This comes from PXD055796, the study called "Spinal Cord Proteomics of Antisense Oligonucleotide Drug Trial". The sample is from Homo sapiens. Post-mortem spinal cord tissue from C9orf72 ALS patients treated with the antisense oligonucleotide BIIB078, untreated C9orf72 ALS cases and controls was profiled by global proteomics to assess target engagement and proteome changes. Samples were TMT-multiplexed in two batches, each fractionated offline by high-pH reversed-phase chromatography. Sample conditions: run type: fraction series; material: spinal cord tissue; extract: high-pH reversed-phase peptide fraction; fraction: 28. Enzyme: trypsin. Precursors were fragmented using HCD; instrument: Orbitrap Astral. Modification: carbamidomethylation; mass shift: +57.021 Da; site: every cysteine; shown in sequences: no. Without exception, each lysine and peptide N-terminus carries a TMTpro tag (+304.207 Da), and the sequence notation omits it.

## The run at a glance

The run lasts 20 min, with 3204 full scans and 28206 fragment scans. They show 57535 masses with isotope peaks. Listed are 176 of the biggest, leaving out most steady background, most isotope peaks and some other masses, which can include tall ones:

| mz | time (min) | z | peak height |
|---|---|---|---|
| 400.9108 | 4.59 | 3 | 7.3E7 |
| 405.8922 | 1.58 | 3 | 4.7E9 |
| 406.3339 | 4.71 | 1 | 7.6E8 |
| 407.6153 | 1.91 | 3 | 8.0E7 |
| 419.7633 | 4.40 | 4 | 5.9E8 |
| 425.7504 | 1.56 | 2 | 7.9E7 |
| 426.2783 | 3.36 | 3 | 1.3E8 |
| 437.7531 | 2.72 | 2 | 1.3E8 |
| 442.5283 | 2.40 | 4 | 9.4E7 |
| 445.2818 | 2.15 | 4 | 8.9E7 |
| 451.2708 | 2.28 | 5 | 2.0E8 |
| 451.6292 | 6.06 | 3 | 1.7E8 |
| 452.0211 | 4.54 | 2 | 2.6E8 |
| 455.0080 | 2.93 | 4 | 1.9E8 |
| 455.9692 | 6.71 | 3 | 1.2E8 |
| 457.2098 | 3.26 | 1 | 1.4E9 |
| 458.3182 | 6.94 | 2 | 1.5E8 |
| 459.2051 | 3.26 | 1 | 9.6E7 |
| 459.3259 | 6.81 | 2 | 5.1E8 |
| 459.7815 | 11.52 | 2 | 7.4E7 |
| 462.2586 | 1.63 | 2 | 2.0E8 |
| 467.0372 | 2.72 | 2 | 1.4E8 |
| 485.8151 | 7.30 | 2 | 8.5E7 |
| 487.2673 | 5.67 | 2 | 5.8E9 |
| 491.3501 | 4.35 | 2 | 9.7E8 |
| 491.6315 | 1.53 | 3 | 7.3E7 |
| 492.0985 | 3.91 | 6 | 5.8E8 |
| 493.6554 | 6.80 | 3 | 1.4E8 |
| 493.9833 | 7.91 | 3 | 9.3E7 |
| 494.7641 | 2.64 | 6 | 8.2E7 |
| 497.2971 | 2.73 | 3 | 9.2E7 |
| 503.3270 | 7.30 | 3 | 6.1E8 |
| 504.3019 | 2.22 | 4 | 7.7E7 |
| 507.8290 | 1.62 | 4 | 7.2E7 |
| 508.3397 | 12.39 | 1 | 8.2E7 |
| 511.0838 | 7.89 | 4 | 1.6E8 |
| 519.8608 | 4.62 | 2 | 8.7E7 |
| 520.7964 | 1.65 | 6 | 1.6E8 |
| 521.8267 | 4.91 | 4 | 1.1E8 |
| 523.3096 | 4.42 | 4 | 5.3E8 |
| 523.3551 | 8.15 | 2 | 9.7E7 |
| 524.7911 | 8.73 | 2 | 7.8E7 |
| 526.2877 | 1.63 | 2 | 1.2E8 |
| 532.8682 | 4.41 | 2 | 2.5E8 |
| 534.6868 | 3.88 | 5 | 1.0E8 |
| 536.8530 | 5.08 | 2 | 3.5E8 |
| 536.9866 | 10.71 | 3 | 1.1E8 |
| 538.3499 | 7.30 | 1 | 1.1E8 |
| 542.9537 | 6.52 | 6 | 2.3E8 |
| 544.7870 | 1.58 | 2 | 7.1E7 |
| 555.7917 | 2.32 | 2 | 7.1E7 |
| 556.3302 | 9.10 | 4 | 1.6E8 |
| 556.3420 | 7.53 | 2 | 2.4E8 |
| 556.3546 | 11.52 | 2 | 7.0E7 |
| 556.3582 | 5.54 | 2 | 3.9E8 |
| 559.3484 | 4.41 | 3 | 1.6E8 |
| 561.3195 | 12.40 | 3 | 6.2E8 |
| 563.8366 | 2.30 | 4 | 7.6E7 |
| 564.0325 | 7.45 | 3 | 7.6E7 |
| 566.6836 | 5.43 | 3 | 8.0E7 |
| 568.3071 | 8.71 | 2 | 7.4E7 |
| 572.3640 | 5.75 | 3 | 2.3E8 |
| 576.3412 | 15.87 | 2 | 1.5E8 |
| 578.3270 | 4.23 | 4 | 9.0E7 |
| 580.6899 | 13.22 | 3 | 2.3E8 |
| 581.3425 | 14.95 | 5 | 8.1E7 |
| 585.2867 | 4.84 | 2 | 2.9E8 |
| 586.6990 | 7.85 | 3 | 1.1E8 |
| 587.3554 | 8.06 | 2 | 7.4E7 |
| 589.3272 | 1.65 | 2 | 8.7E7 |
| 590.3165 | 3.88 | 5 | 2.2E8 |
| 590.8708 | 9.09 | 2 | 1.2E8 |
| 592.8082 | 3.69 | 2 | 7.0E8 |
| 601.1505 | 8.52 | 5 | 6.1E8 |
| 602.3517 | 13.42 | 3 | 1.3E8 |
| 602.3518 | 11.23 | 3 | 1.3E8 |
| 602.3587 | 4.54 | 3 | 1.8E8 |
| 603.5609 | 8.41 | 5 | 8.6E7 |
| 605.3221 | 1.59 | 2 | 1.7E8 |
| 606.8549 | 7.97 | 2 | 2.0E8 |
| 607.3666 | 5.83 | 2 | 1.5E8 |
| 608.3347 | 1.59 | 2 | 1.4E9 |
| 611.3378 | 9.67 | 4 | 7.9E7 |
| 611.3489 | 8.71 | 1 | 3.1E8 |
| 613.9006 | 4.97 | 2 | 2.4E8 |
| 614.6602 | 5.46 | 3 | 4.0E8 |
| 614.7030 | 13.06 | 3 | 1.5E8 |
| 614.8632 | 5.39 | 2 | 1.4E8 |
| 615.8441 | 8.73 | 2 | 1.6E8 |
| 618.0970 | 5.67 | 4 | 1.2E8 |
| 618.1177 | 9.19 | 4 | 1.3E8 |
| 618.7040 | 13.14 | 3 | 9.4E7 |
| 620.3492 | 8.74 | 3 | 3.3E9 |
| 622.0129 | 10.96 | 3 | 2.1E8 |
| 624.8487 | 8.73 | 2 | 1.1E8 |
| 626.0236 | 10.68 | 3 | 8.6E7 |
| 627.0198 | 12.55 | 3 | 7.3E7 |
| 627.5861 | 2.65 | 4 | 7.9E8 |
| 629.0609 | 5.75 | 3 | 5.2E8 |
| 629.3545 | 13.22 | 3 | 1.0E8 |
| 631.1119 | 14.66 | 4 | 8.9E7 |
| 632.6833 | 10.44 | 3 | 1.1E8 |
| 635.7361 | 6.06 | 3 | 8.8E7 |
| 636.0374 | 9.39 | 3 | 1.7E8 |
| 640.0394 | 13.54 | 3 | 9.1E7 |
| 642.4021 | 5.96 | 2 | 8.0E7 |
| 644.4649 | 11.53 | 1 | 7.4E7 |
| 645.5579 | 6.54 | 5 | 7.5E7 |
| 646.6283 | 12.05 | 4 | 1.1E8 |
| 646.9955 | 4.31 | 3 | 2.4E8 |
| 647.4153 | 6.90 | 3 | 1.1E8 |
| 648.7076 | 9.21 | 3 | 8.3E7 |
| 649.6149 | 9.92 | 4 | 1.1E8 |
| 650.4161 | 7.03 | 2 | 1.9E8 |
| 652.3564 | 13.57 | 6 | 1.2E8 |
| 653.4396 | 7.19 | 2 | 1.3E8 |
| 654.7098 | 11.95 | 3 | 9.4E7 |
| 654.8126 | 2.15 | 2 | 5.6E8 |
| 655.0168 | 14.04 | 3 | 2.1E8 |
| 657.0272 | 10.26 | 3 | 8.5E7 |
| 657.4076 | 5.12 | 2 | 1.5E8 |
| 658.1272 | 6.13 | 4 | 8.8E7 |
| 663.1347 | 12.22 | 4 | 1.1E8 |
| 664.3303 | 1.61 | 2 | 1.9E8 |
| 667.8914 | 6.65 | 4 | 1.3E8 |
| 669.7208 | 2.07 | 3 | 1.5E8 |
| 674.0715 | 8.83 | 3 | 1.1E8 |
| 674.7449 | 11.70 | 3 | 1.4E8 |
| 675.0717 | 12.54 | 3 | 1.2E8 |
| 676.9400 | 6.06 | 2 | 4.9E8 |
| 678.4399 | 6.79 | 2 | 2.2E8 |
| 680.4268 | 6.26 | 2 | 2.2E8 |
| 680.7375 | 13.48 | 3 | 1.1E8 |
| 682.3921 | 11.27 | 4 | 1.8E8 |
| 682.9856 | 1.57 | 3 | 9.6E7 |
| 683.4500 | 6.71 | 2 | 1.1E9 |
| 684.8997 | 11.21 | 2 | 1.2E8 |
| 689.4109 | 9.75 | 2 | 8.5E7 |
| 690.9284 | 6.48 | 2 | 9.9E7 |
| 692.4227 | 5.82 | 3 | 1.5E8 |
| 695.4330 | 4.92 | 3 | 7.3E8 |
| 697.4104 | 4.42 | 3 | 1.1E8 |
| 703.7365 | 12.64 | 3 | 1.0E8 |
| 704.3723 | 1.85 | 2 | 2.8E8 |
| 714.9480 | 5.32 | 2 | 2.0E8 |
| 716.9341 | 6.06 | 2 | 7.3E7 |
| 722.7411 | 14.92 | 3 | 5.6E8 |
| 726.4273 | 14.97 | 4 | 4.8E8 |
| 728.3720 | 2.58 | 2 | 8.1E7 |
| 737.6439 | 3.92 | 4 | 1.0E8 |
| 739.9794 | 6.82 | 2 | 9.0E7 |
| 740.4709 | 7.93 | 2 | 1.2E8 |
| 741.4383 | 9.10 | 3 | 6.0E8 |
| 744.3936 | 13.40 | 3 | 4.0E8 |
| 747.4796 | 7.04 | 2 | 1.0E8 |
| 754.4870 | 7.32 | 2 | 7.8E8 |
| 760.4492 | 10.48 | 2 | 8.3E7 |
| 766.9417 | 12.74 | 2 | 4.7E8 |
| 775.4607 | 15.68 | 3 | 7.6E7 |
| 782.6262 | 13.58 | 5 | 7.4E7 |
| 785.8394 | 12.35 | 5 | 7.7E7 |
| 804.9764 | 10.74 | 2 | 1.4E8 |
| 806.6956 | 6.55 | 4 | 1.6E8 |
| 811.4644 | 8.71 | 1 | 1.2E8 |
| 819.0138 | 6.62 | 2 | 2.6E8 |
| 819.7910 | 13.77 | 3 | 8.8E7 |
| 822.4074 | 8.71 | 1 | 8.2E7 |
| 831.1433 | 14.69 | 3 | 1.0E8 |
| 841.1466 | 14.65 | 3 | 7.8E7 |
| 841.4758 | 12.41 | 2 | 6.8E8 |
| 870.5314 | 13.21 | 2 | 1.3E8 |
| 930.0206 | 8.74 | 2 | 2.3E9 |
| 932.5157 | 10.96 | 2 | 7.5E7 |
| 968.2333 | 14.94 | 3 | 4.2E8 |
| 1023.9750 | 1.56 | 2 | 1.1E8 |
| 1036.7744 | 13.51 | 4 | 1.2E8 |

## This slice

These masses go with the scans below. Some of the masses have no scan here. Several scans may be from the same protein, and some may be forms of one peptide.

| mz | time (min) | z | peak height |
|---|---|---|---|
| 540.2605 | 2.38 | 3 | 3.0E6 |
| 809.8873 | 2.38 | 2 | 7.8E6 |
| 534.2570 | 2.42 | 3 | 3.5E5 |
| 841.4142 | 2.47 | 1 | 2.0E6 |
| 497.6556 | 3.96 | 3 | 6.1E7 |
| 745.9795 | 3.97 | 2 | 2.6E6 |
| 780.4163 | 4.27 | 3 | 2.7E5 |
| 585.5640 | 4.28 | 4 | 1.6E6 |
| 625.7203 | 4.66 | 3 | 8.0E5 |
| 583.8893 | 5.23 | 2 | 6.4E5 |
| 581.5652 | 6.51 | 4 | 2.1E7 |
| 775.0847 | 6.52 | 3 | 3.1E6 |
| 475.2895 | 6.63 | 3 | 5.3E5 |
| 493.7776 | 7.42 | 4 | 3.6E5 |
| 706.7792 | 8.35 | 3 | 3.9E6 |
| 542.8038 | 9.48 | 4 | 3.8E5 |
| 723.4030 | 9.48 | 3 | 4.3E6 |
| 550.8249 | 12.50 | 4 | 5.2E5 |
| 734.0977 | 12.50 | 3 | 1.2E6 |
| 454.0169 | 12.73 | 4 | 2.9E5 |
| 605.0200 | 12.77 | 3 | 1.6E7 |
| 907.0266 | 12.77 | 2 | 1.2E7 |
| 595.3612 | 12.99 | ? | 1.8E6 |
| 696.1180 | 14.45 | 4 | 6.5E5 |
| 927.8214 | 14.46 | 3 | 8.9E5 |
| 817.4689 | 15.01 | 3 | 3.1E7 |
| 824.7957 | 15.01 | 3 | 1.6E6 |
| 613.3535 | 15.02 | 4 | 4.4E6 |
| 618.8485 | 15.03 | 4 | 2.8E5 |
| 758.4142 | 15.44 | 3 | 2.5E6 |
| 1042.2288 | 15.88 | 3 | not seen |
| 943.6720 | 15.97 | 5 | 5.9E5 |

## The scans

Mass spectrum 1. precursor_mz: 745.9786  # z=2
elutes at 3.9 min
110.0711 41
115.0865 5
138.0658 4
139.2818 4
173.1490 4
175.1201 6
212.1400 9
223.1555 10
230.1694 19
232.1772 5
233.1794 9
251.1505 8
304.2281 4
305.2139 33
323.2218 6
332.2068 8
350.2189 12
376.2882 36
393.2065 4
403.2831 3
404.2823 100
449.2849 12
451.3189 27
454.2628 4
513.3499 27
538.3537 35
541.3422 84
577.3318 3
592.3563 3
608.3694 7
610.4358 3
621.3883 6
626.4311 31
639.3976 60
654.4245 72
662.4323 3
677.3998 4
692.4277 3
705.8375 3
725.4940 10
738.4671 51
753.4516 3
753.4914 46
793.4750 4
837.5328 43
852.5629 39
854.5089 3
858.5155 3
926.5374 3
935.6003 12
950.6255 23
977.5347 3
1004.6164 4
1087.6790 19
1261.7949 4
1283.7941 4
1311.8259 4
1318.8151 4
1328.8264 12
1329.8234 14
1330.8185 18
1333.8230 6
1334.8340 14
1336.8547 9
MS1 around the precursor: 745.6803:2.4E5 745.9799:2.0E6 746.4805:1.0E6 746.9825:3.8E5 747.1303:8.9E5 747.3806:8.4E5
Fragment ions: imm H 110.0711, int(HI-CO) 223.1555, int(HI) 251.1505, tag ion 305.2139, int(HIV) 350.2189, a1 376.2882, b1 404.2823, int(HIVV) 449.2849, y1 451.3189, a2 513.3499, y2 538.3537, b2 541.3422, y3-H2O 621.3883, a3 626.4311, y3 639.3976, b3 654.4245, a4 725.4940, y4 738.4671, b4 753.4914, y5 837.5328, b5 852.5629, b6-H2O 935.6003, y6 950.6255, y7 1087.6790
Putative peptide: VHIVVTSK - confident

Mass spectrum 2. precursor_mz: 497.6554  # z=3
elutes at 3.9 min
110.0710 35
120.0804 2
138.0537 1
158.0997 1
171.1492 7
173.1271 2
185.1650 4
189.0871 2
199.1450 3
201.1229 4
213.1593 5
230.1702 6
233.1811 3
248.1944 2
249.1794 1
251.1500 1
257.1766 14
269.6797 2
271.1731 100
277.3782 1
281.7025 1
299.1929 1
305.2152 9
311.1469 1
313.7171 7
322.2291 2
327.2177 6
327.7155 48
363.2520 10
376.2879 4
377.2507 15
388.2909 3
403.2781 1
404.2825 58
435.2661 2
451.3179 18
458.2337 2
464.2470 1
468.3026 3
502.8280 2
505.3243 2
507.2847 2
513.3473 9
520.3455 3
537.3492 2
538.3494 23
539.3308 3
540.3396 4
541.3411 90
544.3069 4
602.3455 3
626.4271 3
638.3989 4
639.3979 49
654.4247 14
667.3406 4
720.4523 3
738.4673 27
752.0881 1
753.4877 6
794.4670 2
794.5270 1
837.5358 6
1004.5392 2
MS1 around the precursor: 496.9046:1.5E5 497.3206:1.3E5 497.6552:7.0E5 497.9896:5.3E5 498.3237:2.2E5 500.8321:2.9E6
Same neutral mass as scan 1, at another charge and at about the same time. Shared peaks include that scan's b2, b3, b4, y1, y2, y3, y4 and y5.
Fragment ions: imm H 110.0710, int(VV-CO) 171.1492, int(VT-CO) 173.1271, int(IV-CO) 185.1650, int(TS) 189.0871, int(VV) 199.1450, int(VT) 201.1229, int(IV) 213.1593, int(HI) 251.1500, y2²⁺ 269.6797, b2²⁺ 271.1731, tag ion 305.2152, b3²⁺ 327.7155, a1 376.2879, b4²⁺ 377.2507, b1 404.2825, y1 451.3179, b6-H2O²⁺ 468.3026, a2 513.3473, y2-H2O 520.3455, y2 538.3494, b2 541.3411, a3 626.4271, y3 639.3979, b3 654.4247, y4-H2O 720.4523, y4 738.4673, b4 753.4877, y5 837.5358
Putative peptide: VHIVVTSK - confident

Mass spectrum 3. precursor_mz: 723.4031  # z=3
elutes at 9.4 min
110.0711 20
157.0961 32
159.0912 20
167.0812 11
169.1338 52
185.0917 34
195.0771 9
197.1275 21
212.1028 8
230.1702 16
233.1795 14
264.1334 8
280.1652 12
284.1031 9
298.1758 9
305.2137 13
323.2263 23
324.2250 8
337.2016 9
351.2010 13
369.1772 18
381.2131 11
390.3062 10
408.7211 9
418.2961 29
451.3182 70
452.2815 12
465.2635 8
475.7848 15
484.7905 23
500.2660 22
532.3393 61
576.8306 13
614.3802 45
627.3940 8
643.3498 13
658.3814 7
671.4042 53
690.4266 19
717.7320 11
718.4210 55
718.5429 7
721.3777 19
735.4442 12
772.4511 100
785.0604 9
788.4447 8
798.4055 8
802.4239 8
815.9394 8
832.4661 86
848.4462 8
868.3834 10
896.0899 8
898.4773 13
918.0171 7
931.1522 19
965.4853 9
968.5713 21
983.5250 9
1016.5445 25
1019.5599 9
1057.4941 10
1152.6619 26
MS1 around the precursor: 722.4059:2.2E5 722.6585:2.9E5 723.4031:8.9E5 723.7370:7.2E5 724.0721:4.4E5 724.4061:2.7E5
Fragment ions: int(PS-CO) 157.0961, imm W 159.0912, int(PS-H2O) 167.0812, int(PV-CO) 169.1338, int(PS) 185.0917, int(PV) 197.1275, int(NP) 212.1028, int(PVT-H2O) 280.1652, int(PVT) 298.1758, tag ion 305.2137, int(PSPS) 369.1772, int(PSPV) 381.2131, a1 390.3062, b1 418.2961, y1 451.3182, y6-H2O²⁺ 475.7848, y6²⁺ 484.7905, b2 532.3393, y8²⁺ 576.8306, y2 614.3802, y3 671.4042, a3 690.4266, p-NH3³⁺ 717.7320, b3 718.4210, y4 772.4511, b4 832.4661, y6 968.5713, b6 1016.5445, y8 1152.6619
Putative peptide: LNWNPSPSPVTGYK - confident

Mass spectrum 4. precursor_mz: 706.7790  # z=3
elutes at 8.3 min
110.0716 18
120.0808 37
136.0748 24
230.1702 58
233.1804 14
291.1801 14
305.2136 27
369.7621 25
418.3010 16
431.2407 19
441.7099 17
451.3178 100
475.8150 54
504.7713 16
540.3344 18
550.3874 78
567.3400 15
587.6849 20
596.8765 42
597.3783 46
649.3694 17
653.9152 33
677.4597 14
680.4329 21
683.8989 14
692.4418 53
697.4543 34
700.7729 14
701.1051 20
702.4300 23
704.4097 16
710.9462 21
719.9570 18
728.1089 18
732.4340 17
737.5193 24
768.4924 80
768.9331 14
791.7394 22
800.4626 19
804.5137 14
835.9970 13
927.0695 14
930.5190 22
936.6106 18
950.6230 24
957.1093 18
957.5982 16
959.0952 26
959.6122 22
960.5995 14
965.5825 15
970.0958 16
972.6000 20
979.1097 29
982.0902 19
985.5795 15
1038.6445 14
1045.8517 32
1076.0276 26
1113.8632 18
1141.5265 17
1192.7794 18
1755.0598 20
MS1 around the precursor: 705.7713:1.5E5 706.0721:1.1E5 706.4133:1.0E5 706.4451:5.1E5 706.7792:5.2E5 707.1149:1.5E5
Fragment ions: imm F 120.0808, tag ion 305.2136, y1 451.3178, b3²⁺ 475.8150, b4²⁺ 540.3344, y2 550.3874, b5²⁺ 596.8765, b5²⁺ 13C 597.3783, y3-NH3 680.4329, y3 697.4543, b1 737.5193, y4 768.4924, b3 950.6230
Putative peptide: KVNELRAFVK as its M+2 isotope - fairly confident

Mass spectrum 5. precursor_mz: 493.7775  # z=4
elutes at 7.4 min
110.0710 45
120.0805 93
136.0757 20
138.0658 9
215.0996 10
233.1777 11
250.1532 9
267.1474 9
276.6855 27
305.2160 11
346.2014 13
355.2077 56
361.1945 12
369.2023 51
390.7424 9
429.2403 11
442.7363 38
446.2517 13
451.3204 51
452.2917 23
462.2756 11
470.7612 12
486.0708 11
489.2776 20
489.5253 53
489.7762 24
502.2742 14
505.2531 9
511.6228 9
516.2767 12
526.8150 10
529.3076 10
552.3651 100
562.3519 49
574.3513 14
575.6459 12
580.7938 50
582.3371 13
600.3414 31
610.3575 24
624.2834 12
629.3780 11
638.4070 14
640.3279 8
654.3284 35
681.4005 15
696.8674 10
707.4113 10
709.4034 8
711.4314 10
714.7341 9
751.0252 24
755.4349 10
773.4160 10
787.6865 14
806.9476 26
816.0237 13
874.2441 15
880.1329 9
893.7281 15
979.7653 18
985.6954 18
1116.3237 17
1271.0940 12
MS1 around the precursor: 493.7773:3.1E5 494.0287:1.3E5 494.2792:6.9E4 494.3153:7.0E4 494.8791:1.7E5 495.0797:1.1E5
Fragment ions: imm H 110.0710, imm F 120.0805, y2²⁺ 276.6855, tag ion 305.2160, b4²⁺ 369.2023, b5²⁺ 442.7363, y1 451.3204, y5-H2O²⁺ 462.2756, p-H2O⁴⁺ 489.2776, p-NH3⁴⁺ 489.5253, p-NH3⁴⁺ 13C 489.7762, b6²⁺ 516.2767, b2 529.3076, y2 552.3651, b7²⁺ 580.7938, b3-H2O 582.3371, b3 600.3414, b8²⁺ 654.3284
Putative peptide: HSAHFFEFLTK - confident

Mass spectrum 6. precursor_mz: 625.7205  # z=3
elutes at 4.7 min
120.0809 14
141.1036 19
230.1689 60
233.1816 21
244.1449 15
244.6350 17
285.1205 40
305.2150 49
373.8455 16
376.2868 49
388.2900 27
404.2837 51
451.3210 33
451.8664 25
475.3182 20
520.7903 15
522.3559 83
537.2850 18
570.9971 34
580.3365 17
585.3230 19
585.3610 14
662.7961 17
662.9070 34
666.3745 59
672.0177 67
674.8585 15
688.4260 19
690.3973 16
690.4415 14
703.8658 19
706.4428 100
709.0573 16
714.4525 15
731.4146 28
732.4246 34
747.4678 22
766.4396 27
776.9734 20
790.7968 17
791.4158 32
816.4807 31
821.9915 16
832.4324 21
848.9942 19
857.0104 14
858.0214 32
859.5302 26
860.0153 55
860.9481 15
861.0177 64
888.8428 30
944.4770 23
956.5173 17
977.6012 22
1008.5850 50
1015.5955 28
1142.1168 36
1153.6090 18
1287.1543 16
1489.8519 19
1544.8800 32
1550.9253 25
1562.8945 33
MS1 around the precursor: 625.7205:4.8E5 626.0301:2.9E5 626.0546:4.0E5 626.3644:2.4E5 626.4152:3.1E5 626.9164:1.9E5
Fragment ions: imm F 120.0809, tag ion 305.2150, a1 376.2868, b1 404.2837, y1 451.3210, y2 522.3559, b5²⁺ 585.3610, y7²⁺ 662.9070, b3 666.3745, y4-H2O 688.4260, y4 706.4428, int(FDAK) 766.4396
Putative peptide: VFDAKPSAK - confident

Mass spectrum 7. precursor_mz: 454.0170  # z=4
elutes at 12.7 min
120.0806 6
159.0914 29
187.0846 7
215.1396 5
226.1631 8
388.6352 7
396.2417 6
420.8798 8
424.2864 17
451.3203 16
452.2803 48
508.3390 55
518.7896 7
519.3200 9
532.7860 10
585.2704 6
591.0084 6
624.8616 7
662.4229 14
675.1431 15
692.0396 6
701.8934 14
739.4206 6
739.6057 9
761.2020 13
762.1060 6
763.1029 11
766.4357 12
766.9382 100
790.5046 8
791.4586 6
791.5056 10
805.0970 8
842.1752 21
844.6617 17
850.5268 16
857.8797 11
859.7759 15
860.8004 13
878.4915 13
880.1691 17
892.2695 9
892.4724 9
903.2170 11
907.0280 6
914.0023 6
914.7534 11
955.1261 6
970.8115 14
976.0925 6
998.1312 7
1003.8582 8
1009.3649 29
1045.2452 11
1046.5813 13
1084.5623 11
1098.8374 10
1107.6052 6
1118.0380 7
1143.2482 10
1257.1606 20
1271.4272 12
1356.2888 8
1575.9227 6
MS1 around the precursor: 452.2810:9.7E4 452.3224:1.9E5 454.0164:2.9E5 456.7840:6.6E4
Fragment ions: imm F 120.0806, imm W 159.0914, y1²⁺ 226.1631, a1 424.2864, y1 451.3203, b1 452.2803, y2 508.3390, b3 662.4229, b4 791.4586, b5 878.4915, p²⁺ 907.0280
Putative peptide: FPLESWQIGK - confident

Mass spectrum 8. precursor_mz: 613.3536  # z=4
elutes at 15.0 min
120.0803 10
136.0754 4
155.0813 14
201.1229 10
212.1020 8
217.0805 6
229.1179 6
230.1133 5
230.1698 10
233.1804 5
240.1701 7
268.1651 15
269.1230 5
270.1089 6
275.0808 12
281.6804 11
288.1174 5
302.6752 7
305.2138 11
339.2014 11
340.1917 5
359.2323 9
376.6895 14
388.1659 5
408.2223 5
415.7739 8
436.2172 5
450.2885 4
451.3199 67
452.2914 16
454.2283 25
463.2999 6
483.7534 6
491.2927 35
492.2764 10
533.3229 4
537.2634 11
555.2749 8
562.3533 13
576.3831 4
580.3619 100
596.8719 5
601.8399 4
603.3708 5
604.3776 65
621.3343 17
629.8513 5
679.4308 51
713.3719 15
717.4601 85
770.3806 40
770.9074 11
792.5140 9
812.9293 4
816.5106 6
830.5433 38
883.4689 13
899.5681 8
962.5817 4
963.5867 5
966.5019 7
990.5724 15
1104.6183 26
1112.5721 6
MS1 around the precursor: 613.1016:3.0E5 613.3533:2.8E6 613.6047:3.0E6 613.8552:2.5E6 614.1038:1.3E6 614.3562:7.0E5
Fragment ions: int(PG) 155.0813, int(VE-CO) 201.1229, int(NP) 212.1020, int(DT) 217.0805, int(VE) 229.1179, int(PGL) 268.1651, int(NPG) 269.1230, int(ADT-H2O) 270.1089, int(CN) 275.0808, y2-H2O²⁺ 281.6804, int(ADT) 288.1174, tag ion 305.2138, int(PGLA) 339.2014, int(LCN) 388.1659, y1 451.3199, int(PGLAD) 454.2283, a1 463.2999, b1 491.2927, int(PGLADT) 555.2749, y2-H2O 562.3533, a2 576.3831, y2 580.3619, b2 604.3776, y3 679.4308, b3 717.4601, y4 792.5140, b4 830.5433, a5 962.5817, a5 13C 963.5867, b5 990.5724, b6 1104.6183
Putative peptide: WLLLCNPGLADTIVEK - confident

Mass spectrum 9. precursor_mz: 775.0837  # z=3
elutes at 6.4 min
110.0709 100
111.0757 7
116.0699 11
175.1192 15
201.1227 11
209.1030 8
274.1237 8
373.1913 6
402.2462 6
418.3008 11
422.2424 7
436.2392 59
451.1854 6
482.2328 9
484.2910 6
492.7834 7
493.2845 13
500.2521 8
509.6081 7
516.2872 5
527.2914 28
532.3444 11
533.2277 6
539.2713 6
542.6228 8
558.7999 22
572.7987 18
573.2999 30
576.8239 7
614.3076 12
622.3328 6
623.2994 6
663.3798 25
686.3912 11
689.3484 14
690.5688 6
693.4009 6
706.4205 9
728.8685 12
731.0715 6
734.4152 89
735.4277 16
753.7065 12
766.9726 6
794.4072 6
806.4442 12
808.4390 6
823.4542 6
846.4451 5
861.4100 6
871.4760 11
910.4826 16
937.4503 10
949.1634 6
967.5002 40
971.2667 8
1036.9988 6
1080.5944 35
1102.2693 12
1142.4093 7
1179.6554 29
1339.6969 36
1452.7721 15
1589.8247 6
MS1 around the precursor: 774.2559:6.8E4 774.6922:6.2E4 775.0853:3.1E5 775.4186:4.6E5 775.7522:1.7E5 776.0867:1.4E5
Fragment ions: imm H 110.0709, imm H 13C 111.0757, y1 175.1192, int(AH) 209.1030, int(LC) 274.1237, int(LCV) 373.1913, y4 402.2462, b1 418.3008, b5²⁺ 436.2392, b6²⁺ 492.7834, y5 516.2872, b2 532.3444, b7²⁺ 572.7987, b8²⁺ 622.3328, b3 663.3798, y7 686.3912, a4 706.4205, b4 734.4152, y8 823.4542, b13-NH3²⁺ 846.4451, b5 871.4760, y9 910.4826, y10 967.5002, y11 1080.5944, y12 1179.6554, y13 1339.6969, y14 1452.7721, y15 1589.8247
Putative peptide: INMAHLCVIGSHAVNGVAR - confident

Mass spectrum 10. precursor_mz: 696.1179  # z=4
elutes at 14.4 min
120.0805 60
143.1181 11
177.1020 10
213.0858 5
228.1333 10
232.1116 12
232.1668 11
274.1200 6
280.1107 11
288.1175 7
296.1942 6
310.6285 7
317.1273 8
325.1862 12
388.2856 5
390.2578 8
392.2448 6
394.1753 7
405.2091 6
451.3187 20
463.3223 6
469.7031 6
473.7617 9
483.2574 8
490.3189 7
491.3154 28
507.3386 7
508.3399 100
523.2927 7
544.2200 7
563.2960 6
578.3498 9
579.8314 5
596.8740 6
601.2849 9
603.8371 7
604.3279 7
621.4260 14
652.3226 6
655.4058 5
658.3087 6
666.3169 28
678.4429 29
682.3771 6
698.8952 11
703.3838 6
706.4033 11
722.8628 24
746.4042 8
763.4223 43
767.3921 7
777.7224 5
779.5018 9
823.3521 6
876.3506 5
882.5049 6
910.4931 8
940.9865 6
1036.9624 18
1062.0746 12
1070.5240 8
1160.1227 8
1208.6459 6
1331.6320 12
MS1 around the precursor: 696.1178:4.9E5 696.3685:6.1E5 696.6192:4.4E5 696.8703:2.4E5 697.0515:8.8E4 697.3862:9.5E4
Fragment ions: imm F 120.0805, int(NI) 228.1333, int(LC) 274.1200, int(GET) 288.1175, int(CVG) 317.1273, b1 392.2448, y1 451.3187, a2 463.3223, b2 491.3154, y2 508.3399, b3 578.3498, y9-NH3²⁺ 604.3279, y3 621.4260, y4 678.4429, b4 706.4033, b5-NH3 746.4042, b5 763.4223, y5 779.5018, b6 910.4931, b7 1070.5240, b9 1331.6320
Putative peptide: SVSQGFCFNILCVGETGLGK - confident

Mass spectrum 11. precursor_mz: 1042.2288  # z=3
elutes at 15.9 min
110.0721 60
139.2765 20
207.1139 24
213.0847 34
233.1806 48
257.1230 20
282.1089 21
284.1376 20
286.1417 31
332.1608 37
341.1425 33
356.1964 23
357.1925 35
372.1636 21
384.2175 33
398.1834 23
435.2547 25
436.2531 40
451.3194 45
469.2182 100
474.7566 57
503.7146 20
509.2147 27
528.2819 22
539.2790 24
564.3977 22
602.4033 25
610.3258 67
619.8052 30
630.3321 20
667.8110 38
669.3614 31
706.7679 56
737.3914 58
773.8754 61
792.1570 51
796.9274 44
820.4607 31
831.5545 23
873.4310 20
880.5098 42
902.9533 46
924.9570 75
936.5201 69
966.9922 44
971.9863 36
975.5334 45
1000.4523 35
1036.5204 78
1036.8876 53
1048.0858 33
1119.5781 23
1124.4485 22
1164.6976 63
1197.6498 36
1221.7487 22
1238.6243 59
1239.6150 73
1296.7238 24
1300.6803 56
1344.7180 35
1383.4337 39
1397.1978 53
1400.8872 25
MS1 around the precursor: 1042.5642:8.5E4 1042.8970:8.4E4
Fragment ions: imm H 110.0721, y1 451.3194, y2 564.3977, b5 936.5201, b14-H2O²⁺ 971.9863, y7 1164.6976, b8 1238.6243
Putative peptide: EFNLQNMGLPDFHIPENLFLK - leaning

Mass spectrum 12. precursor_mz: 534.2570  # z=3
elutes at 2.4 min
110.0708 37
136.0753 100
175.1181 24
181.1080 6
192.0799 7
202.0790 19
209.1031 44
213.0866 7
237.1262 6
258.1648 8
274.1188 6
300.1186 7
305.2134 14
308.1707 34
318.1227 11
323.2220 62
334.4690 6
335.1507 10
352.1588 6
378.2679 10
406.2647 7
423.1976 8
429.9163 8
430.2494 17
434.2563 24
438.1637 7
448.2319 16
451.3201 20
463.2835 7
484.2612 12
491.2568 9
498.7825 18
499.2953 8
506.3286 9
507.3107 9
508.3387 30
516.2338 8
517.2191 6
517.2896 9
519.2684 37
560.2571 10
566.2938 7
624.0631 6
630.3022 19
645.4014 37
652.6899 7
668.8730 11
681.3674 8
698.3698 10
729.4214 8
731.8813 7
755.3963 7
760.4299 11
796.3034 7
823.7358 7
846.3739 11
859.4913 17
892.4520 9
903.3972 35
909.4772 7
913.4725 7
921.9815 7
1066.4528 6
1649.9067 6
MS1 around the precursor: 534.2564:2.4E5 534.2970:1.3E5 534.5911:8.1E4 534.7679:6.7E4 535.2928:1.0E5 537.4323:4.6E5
Fragment ions: imm Y 136.0753, y1 175.1181, tag ion 305.2134, y2-NH3 318.1227, y2 335.1507, a1 406.2647, b1 434.2563, y3 448.2319, a2 507.3107, b2-H2O 517.2896, y4 519.2684, y5 630.3022, b3 698.3698, b4 755.3963, y7 846.3739, y8 903.3972, y9 1066.4528
Putative peptide: ETYGDTE[Dehydrated]AICR - tentative; or ETYGDT[Dehydrated]EAICR - doubtful; or ETYGD[Dehydrated]TEAICR - doubtful
The peaks do not settle the modification site.

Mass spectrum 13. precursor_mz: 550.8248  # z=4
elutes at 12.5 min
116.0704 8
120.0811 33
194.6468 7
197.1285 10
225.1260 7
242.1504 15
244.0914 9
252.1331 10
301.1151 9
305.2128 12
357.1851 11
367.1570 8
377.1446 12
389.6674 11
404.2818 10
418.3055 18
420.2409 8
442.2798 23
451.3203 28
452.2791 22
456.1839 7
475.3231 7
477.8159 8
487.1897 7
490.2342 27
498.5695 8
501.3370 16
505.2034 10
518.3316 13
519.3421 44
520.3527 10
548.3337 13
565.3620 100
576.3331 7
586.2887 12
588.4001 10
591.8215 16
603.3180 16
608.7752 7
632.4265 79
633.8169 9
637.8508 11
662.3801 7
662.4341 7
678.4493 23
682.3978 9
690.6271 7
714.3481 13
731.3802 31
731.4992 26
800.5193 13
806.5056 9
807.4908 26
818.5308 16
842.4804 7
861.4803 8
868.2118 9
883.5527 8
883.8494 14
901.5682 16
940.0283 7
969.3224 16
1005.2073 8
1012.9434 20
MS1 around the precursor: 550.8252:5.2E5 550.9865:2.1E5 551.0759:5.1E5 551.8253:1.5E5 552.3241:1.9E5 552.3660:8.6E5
Fragment ions: imm F 120.0811, int(QI) 242.1504, int(DQ) 244.0914, int(GDQ) 301.1151, tag ion 305.2128, int(GFGD) 377.1446, b1 418.3055, y1 451.3203, b2-H2O 501.3370, b2 519.3421, y2-NH3 548.3337, y2 565.3620, y8²⁺ 591.8215, b3 632.4265, y3 678.4493, b4 731.4992, b5-H2O 800.5193, y4 806.5056, b5 818.5308, b6-H2O 901.5682
Putative peptide: LTIVSTVGFGDQINK - confident

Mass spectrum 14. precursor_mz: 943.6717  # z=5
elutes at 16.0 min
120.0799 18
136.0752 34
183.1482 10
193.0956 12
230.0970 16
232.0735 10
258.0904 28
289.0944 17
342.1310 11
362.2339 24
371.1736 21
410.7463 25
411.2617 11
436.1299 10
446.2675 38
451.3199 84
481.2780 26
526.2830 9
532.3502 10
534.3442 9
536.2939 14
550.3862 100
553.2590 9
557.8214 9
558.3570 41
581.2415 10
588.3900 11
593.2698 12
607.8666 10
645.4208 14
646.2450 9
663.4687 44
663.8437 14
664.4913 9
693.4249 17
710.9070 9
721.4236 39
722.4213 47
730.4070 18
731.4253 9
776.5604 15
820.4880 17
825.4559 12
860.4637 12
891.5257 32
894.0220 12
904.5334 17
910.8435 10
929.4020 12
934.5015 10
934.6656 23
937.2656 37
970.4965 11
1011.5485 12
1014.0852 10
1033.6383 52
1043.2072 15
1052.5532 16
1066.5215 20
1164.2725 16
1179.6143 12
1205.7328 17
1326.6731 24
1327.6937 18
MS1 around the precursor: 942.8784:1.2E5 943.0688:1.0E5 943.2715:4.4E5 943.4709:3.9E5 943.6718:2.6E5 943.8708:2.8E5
Fragment ions: imm F 120.0799, imm Y 136.0752, int(PC-CO) 230.0970, int(AC) 232.0735, int(PC) 258.0904, int(CQ) 289.0944, b1 362.2339, int(PCI) 371.1736, int(PISL) 411.2617, int(CSGM) 436.1299, y1 451.3199, y2 550.3862, b3 558.3570, y3 663.4687, a4 693.4249, b4 721.4236, b4 13C 722.4213, y4 776.5604, b5 820.4880, b6 891.5257, y6 1033.6383, b8 1179.6143, b9 1326.6731
Putative peptide: GPVYVACQFPISLLQACSGMNDPDFGYSQGNPCILVK as its M+3 isotope - fairly confident

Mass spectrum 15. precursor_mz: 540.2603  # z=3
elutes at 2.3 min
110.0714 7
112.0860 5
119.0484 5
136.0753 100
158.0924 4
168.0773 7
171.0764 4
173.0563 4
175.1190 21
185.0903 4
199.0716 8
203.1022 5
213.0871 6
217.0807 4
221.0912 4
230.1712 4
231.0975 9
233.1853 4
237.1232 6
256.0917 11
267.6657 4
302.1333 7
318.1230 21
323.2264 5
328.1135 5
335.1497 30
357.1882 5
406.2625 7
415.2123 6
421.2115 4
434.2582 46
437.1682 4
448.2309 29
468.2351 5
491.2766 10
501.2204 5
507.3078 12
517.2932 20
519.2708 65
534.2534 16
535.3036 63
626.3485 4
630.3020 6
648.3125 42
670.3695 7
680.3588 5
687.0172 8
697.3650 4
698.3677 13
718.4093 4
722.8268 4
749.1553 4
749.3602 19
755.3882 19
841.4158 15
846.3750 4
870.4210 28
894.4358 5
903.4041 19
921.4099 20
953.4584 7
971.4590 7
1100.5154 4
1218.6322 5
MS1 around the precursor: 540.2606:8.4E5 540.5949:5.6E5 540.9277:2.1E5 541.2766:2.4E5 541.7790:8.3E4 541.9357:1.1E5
Fragment ions: imm R-NH3 112.0860, imm Y 136.0753, y1-NH3 158.0924, y2²⁺ 168.0773, int(GD) 173.0563, y1 175.1190, int(DT-H2O) 199.0716, int(TE-CO) 203.1022, int(TE-H2O) 213.0871, int(DT) 217.0807, int(YG) 221.0912, int(TE) 231.0975, int(TEA) 302.1333, y2-NH3 318.1230, y2 335.1497, a1 406.2625, b1 434.2582, int(TYGD) 437.1682, y3 448.2309, a2 507.3078, b2-H2O 517.2932, y4 519.2708, p-H2O³⁺ 534.2534, b2 535.3036, y5-H2O 630.3020, y5 648.3125, a3 670.3695, b3-H2O 680.3588, b3 698.3677, y6 749.3602, b4 755.3882, y7-H2O 846.3750, b5 870.4210, y8-H2O 903.4041, y8 921.4099, b6-H2O 953.4584, b6 971.4590, b7 1100.5154
Putative peptide: ETYGDTEAICR - confident

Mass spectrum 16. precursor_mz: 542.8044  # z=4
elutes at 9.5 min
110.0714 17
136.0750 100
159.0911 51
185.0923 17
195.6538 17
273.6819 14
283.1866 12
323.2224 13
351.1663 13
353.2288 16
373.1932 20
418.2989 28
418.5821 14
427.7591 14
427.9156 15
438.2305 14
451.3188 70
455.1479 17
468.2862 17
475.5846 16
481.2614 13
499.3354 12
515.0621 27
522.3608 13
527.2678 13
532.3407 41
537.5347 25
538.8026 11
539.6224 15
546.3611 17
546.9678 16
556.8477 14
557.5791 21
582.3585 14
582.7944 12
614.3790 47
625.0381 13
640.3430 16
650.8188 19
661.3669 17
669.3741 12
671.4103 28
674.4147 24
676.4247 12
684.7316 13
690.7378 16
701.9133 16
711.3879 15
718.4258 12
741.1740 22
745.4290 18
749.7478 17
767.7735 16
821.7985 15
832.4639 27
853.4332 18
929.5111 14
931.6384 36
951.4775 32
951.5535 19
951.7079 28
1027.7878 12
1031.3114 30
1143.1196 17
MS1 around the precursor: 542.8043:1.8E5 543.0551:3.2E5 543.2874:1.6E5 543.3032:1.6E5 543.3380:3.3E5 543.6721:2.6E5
Same neutral mass as scan 3, at another charge and at about the same time. Recurring here: scan 3's b1, b2, b3, b4, y1, y2 and y3.
Fragment ions: imm Y 136.0750, imm W 159.0911, b1 418.2989, y5-NH3²⁺ 427.7591, y1 451.3188, b2 532.3407, y2 614.3790, y3 671.4103, b3 718.4258, b4 832.4639, b5 929.5111, y6-NH3 951.5535
Putative peptide: LNWNPSPSPVTGYK - confident

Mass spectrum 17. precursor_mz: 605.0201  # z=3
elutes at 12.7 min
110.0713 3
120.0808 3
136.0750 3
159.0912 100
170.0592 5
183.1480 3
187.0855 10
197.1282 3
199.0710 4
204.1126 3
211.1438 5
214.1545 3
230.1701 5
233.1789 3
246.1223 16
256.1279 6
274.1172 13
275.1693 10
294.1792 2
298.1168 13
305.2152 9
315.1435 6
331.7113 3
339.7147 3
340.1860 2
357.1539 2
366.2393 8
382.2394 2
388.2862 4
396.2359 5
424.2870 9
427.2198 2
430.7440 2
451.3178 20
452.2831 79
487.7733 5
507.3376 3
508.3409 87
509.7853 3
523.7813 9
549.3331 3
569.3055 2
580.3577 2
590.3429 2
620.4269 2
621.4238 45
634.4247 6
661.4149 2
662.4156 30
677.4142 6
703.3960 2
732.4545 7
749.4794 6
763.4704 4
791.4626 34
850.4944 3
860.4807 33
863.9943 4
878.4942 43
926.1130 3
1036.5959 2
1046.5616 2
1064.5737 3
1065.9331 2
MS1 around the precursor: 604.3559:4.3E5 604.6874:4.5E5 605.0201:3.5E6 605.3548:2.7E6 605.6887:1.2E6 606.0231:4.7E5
Same neutral mass as scan 7, in a different charge state and at about the same time. The peaks in common include scan 7's b1, b3, b4, b5, y1 and y2.
Fragment ions: imm F 120.0808, imm W 159.0912, int(PL-CO) 183.1480, int(PL) 211.1438, int(SW-CO) 246.1223, int(SW) 274.1172, tag ion 305.2152, int(WQ) 315.1435, int(PLE) 340.1860, a1 424.2870, int(PLES) 427.2198, y1 451.3178, b1 452.2831, y2 508.3409, b2 549.3331, y3 621.4238, a3 634.4247, b3 662.4156, y4-NH3 732.4545, y4 749.4794, a4 763.4704, b4 791.4626, a5 850.4944, b5-H2O 860.4807, b5 878.4942, b6-H2O 1046.5616, b6 1064.5737
Putative peptide: FPLESWQIGK - confident

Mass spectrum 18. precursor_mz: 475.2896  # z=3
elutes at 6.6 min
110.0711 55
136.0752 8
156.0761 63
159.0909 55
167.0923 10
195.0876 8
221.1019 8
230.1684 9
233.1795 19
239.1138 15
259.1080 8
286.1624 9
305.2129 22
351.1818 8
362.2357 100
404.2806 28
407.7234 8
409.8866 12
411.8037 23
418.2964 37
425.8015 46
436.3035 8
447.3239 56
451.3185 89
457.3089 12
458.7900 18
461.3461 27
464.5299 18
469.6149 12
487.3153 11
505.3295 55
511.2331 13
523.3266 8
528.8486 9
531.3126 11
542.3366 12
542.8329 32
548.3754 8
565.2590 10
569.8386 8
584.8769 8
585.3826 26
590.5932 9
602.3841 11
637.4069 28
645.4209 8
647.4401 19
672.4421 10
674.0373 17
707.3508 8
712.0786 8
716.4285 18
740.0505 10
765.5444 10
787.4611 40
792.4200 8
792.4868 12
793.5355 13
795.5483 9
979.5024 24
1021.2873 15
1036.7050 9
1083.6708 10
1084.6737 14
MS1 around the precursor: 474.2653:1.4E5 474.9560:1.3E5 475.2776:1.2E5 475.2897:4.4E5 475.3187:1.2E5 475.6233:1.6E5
Fragment ions: imm W 159.0909, tag ion 305.2129, b1 418.2964, y1 451.3185, p-NH3³⁺ 469.6149, b2-H2O 487.3153, b2 505.3295, b3 602.3841, y2 637.4069, b4 716.4285, b5 787.4611
Putative peptide: LSPNAWK - confident

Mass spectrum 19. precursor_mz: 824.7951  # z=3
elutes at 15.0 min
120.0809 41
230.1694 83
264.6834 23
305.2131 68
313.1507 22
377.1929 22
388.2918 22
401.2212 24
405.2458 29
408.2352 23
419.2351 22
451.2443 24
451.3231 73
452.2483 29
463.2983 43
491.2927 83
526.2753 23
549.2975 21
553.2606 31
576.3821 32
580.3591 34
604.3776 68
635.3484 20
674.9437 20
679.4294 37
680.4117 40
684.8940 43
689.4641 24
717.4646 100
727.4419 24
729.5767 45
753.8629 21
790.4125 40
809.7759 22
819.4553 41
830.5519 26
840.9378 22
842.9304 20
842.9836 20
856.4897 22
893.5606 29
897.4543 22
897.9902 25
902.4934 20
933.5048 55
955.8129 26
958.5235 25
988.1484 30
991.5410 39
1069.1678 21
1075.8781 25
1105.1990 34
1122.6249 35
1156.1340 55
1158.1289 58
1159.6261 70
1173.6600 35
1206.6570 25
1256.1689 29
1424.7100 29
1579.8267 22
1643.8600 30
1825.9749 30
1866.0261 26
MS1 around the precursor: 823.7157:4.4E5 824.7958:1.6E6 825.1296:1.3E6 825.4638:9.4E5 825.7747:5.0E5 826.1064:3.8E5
Against scan 8, the neutral mass is about 21.98 Da heavier. Shared peaks include scan 8's b1, b2, b3, b4, y1, y2 and y3.
Fragment ions: tag ion 305.2131, y1 451.3231, a1 463.2983, b1 491.2927, a2 576.3821, y2 580.3591, b2 604.3776, y3 679.4294, y10²⁺ 684.8940, a3 689.4641, b3 717.4646, b4 830.5519, y5 893.5606, y15²⁺ 991.5410, b11 1579.8267
Putative peptide: WLLLCNPGLADTIVEK, carrying a sodium ion in place of a proton (+21.982 Da) at an undetermined site - fairly confident

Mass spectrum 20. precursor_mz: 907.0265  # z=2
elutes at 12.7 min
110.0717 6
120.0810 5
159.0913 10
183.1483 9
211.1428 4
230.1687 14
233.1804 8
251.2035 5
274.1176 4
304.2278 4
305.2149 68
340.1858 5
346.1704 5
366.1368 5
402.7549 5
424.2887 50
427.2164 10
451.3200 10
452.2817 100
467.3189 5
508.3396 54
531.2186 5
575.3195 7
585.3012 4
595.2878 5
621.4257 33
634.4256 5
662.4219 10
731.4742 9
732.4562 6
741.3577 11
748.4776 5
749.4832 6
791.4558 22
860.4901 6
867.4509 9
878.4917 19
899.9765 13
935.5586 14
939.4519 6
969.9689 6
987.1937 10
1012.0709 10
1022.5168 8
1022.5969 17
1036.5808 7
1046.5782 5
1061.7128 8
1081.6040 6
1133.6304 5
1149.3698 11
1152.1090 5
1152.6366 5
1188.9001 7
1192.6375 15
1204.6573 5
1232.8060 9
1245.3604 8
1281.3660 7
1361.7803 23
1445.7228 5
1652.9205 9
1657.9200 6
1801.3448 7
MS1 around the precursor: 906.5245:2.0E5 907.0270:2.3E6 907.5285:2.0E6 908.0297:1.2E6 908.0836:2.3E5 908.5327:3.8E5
Same neutral mass as scan 17, in a different charge state and at about the same time. Shared peaks include that scan's b1, b3, b4, b5, y1, y2, y3 and y4.
Fragment ions: imm F 120.0810, imm W 159.0913, int(PL-CO) 183.1483, int(PL) 211.1428, int(SW) 274.1176, tag ion 305.2149, int(PLE) 340.1858, a1 424.2887, int(PLES) 427.2164, y1 451.3200, b1 452.2817, y2 508.3396, int(ESWQ) 531.2186, y3 621.4257, a3 634.4256, b3 662.4219, y4-H2O 731.4742, y4-NH3 732.4562, int(PLESWQ) 741.3577, y4 749.4832, b4 791.4558, b5-H2O 860.4901, b5 878.4917, y5 935.5586, y6 1022.5969, b6-H2O 1046.5782, y7-H2O 1133.6304, b7 1192.6375, y9 1361.7803
Putative peptide: FPLESWQIGK - confident

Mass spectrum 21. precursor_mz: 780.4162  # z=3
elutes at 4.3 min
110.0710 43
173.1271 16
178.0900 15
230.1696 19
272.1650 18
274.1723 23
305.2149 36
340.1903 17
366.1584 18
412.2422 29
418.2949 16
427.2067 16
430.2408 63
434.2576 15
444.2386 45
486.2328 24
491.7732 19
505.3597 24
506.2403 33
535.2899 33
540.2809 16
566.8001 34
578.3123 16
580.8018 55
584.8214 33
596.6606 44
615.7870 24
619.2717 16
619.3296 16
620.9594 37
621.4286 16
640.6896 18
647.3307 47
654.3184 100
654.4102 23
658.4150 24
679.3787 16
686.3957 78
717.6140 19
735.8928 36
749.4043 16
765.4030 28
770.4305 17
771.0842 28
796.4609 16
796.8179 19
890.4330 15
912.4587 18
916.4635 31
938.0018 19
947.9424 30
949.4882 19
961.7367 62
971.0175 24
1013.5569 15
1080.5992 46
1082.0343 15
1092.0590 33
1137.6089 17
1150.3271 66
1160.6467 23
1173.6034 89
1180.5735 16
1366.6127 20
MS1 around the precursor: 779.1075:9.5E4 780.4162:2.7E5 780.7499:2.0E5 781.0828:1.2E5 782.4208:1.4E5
Relative to scan 9, the neutral mass is about 16.00 Da heavier. Recurring here: scan 9's b1, y7 and y11. Moved by the same mass, divided by the ion's charge: that scan's b3 to 679.3787, b5²⁺ to 444.2386, b7²⁺ to 580.8018.
Fragment ions: imm H 110.0710, tag ion 305.2149, b1 418.2949, b5²⁺ 444.2386, b6-H2O²⁺ 491.7732, b7²⁺ 580.8018, b3 679.3787, y7 686.3957, y10-H2O 949.4882, y11 1080.5992
Putative peptide: INM[Oxidation]AHLCVIGSHAVNGVAR - fairly confident

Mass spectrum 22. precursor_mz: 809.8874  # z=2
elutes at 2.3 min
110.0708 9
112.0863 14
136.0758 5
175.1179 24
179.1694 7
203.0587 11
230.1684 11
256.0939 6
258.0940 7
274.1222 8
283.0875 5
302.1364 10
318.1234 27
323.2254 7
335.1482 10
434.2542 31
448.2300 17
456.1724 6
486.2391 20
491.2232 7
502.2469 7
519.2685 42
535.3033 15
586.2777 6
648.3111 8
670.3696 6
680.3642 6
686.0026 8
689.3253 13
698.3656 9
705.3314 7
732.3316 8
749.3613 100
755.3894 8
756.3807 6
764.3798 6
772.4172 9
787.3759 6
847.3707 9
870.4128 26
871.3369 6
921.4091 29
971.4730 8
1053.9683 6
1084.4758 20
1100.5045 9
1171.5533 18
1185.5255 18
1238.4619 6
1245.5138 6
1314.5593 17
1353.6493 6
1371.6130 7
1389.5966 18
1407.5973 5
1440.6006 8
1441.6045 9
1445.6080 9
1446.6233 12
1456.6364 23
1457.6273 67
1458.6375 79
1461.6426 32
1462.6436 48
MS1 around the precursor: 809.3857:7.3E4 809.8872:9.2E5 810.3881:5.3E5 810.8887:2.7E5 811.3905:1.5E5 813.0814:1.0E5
The same neutral mass as scan 15, in a different charge state and at about the same time. Shared peaks include that scan's b7, y1, y2, y3, y4, y5, y6 and y8.
Fragment ions: imm R-NH3 112.0863, imm Y 136.0758, y1 175.1179, int(IC) 274.1222, int(TEA) 302.1364, y2-NH3 318.1234, y2 335.1482, b1 434.2542, y3 448.2300, y4-NH3 502.2469, y4 519.2685, b2 535.3033, y5 648.3111, a3 670.3696, b3-H2O 680.3642, b3 698.3656, y6-NH3 732.3316, y6 749.3613, b4 755.3894, y7-NH3 847.3707, b5 870.4128, y8 921.4091, b6 971.4730, y9 1084.4758, b7 1100.5045, b8 1171.5533, y10 1185.5255
Putative peptide: ETYGDTEAICR - confident

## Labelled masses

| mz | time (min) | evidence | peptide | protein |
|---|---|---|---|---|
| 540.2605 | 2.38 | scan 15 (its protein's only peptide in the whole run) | ETYGDTEAICR | ATP2B2 (rests on one peptide) |
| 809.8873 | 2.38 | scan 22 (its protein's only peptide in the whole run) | ETYGDTEAICR | ATP2B2 (rests on one peptide) |
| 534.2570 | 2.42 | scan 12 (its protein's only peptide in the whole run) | ETYGDTE[Dehydrated]AICR (site uncertain) | ATP2B2 (rests on one peptide) |
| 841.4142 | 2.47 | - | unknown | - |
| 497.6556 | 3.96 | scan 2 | VHIVVTSK | COL12A1 |
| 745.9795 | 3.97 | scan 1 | VHIVVTSK | COL12A1 |
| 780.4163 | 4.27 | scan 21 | INM[Oxidation]AHLCVIGSHAVNGVAR | PYGB |
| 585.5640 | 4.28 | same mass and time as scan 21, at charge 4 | INM[Oxidation]AHLCVIGSHAVNGVAR | PYGB |
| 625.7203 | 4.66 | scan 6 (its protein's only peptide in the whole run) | VFDAKPSAK | HNRNPLL (rests on one peptide) |
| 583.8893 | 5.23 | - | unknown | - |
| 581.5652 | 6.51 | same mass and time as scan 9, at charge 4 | INMAHLCVIGSHAVNGVAR | PYGB |
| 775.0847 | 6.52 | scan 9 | INMAHLCVIGSHAVNGVAR | PYGB |
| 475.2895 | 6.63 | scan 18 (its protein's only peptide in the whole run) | LSPNAWK | DECR1 (rests on one peptide) |
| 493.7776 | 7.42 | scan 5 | HSAHFFEFLTK | DDT (or a close relative) |
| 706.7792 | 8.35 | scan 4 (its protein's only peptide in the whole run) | KVNELRAFVK as its M+2 isotope | ST13P5 (or a close relative) (rests on one peptide) |
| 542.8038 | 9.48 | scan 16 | LNWNPSPSPVTGYK | COL12A1 |
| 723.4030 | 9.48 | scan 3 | LNWNPSPSPVTGYK | COL12A1 |
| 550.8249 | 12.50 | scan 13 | LTIVSTVGFGDQINK | SEPTIN6 |
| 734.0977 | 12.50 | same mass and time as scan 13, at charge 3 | LTIVSTVGFGDQINK | SEPTIN6 |
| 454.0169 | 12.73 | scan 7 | FPLESWQIGK | DDT |
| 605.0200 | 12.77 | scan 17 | FPLESWQIGK | DDT |
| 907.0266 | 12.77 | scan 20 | FPLESWQIGK | DDT |
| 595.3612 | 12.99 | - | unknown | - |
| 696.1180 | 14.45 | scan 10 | SVSQGFCFNILCVGETGLGK | SEPTIN6 |
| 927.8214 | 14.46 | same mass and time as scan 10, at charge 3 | SVSQGFCFNILCVGETGLGK | SEPTIN6 |
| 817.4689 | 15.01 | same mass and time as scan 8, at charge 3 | WLLLCNPGLADTIVEK | PYGB |
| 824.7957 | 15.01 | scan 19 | WLLLCNPGLADTIVEK plus a sodium ion in place of a proton (+21.982 Da), site not determined | PYGB |
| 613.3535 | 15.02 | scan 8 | WLLLCNPGLADTIVEK | PYGB |
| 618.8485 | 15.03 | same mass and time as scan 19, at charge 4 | WLLLCNPGLADTIVEK and a sodium ion in place of a proton (+21.982 Da), position not fixed by the fragments | PYGB |
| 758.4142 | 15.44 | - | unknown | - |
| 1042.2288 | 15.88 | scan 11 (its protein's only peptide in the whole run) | EFNLQNMGLPDFHIPENLFLK (uncertain) | APOB, if the peptide is right (rests on one peptide) |
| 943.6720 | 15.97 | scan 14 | GPVYVACQFPISLLQACSGMNDPDFGYSQGNPCILVK as its M+3 isotope | ATP1B3 |

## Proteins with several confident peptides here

- Scans 1, 2, 3 and 16: 2 peptides of Collagen alpha-1(XII) chain (COL12A1, Q99715). These scans cover residues 352-365 and 2651-2658 of its 3063 residues.
- Scans 5, 7, 17 and 20: 2 peptides of D-dopachrome decarboxylase (DDT, P30046). These scans cover residues 77-87 and 101-110 of its 118 residues. 1 of the peptides could also come from a close relative.
- Scans 8, 9, 19 and 21: 2 peptides of Glycogen phosphorylase, brain form (PYGB, P11216). These scans cover residues 440-458 and 492-507 of its 843 residues.
- Scans 10 and 13: 2 peptides of Septin-6 (SEPTIN6, Q14141). These scans cover residues 36-55 and 97-111 of its 434 residues.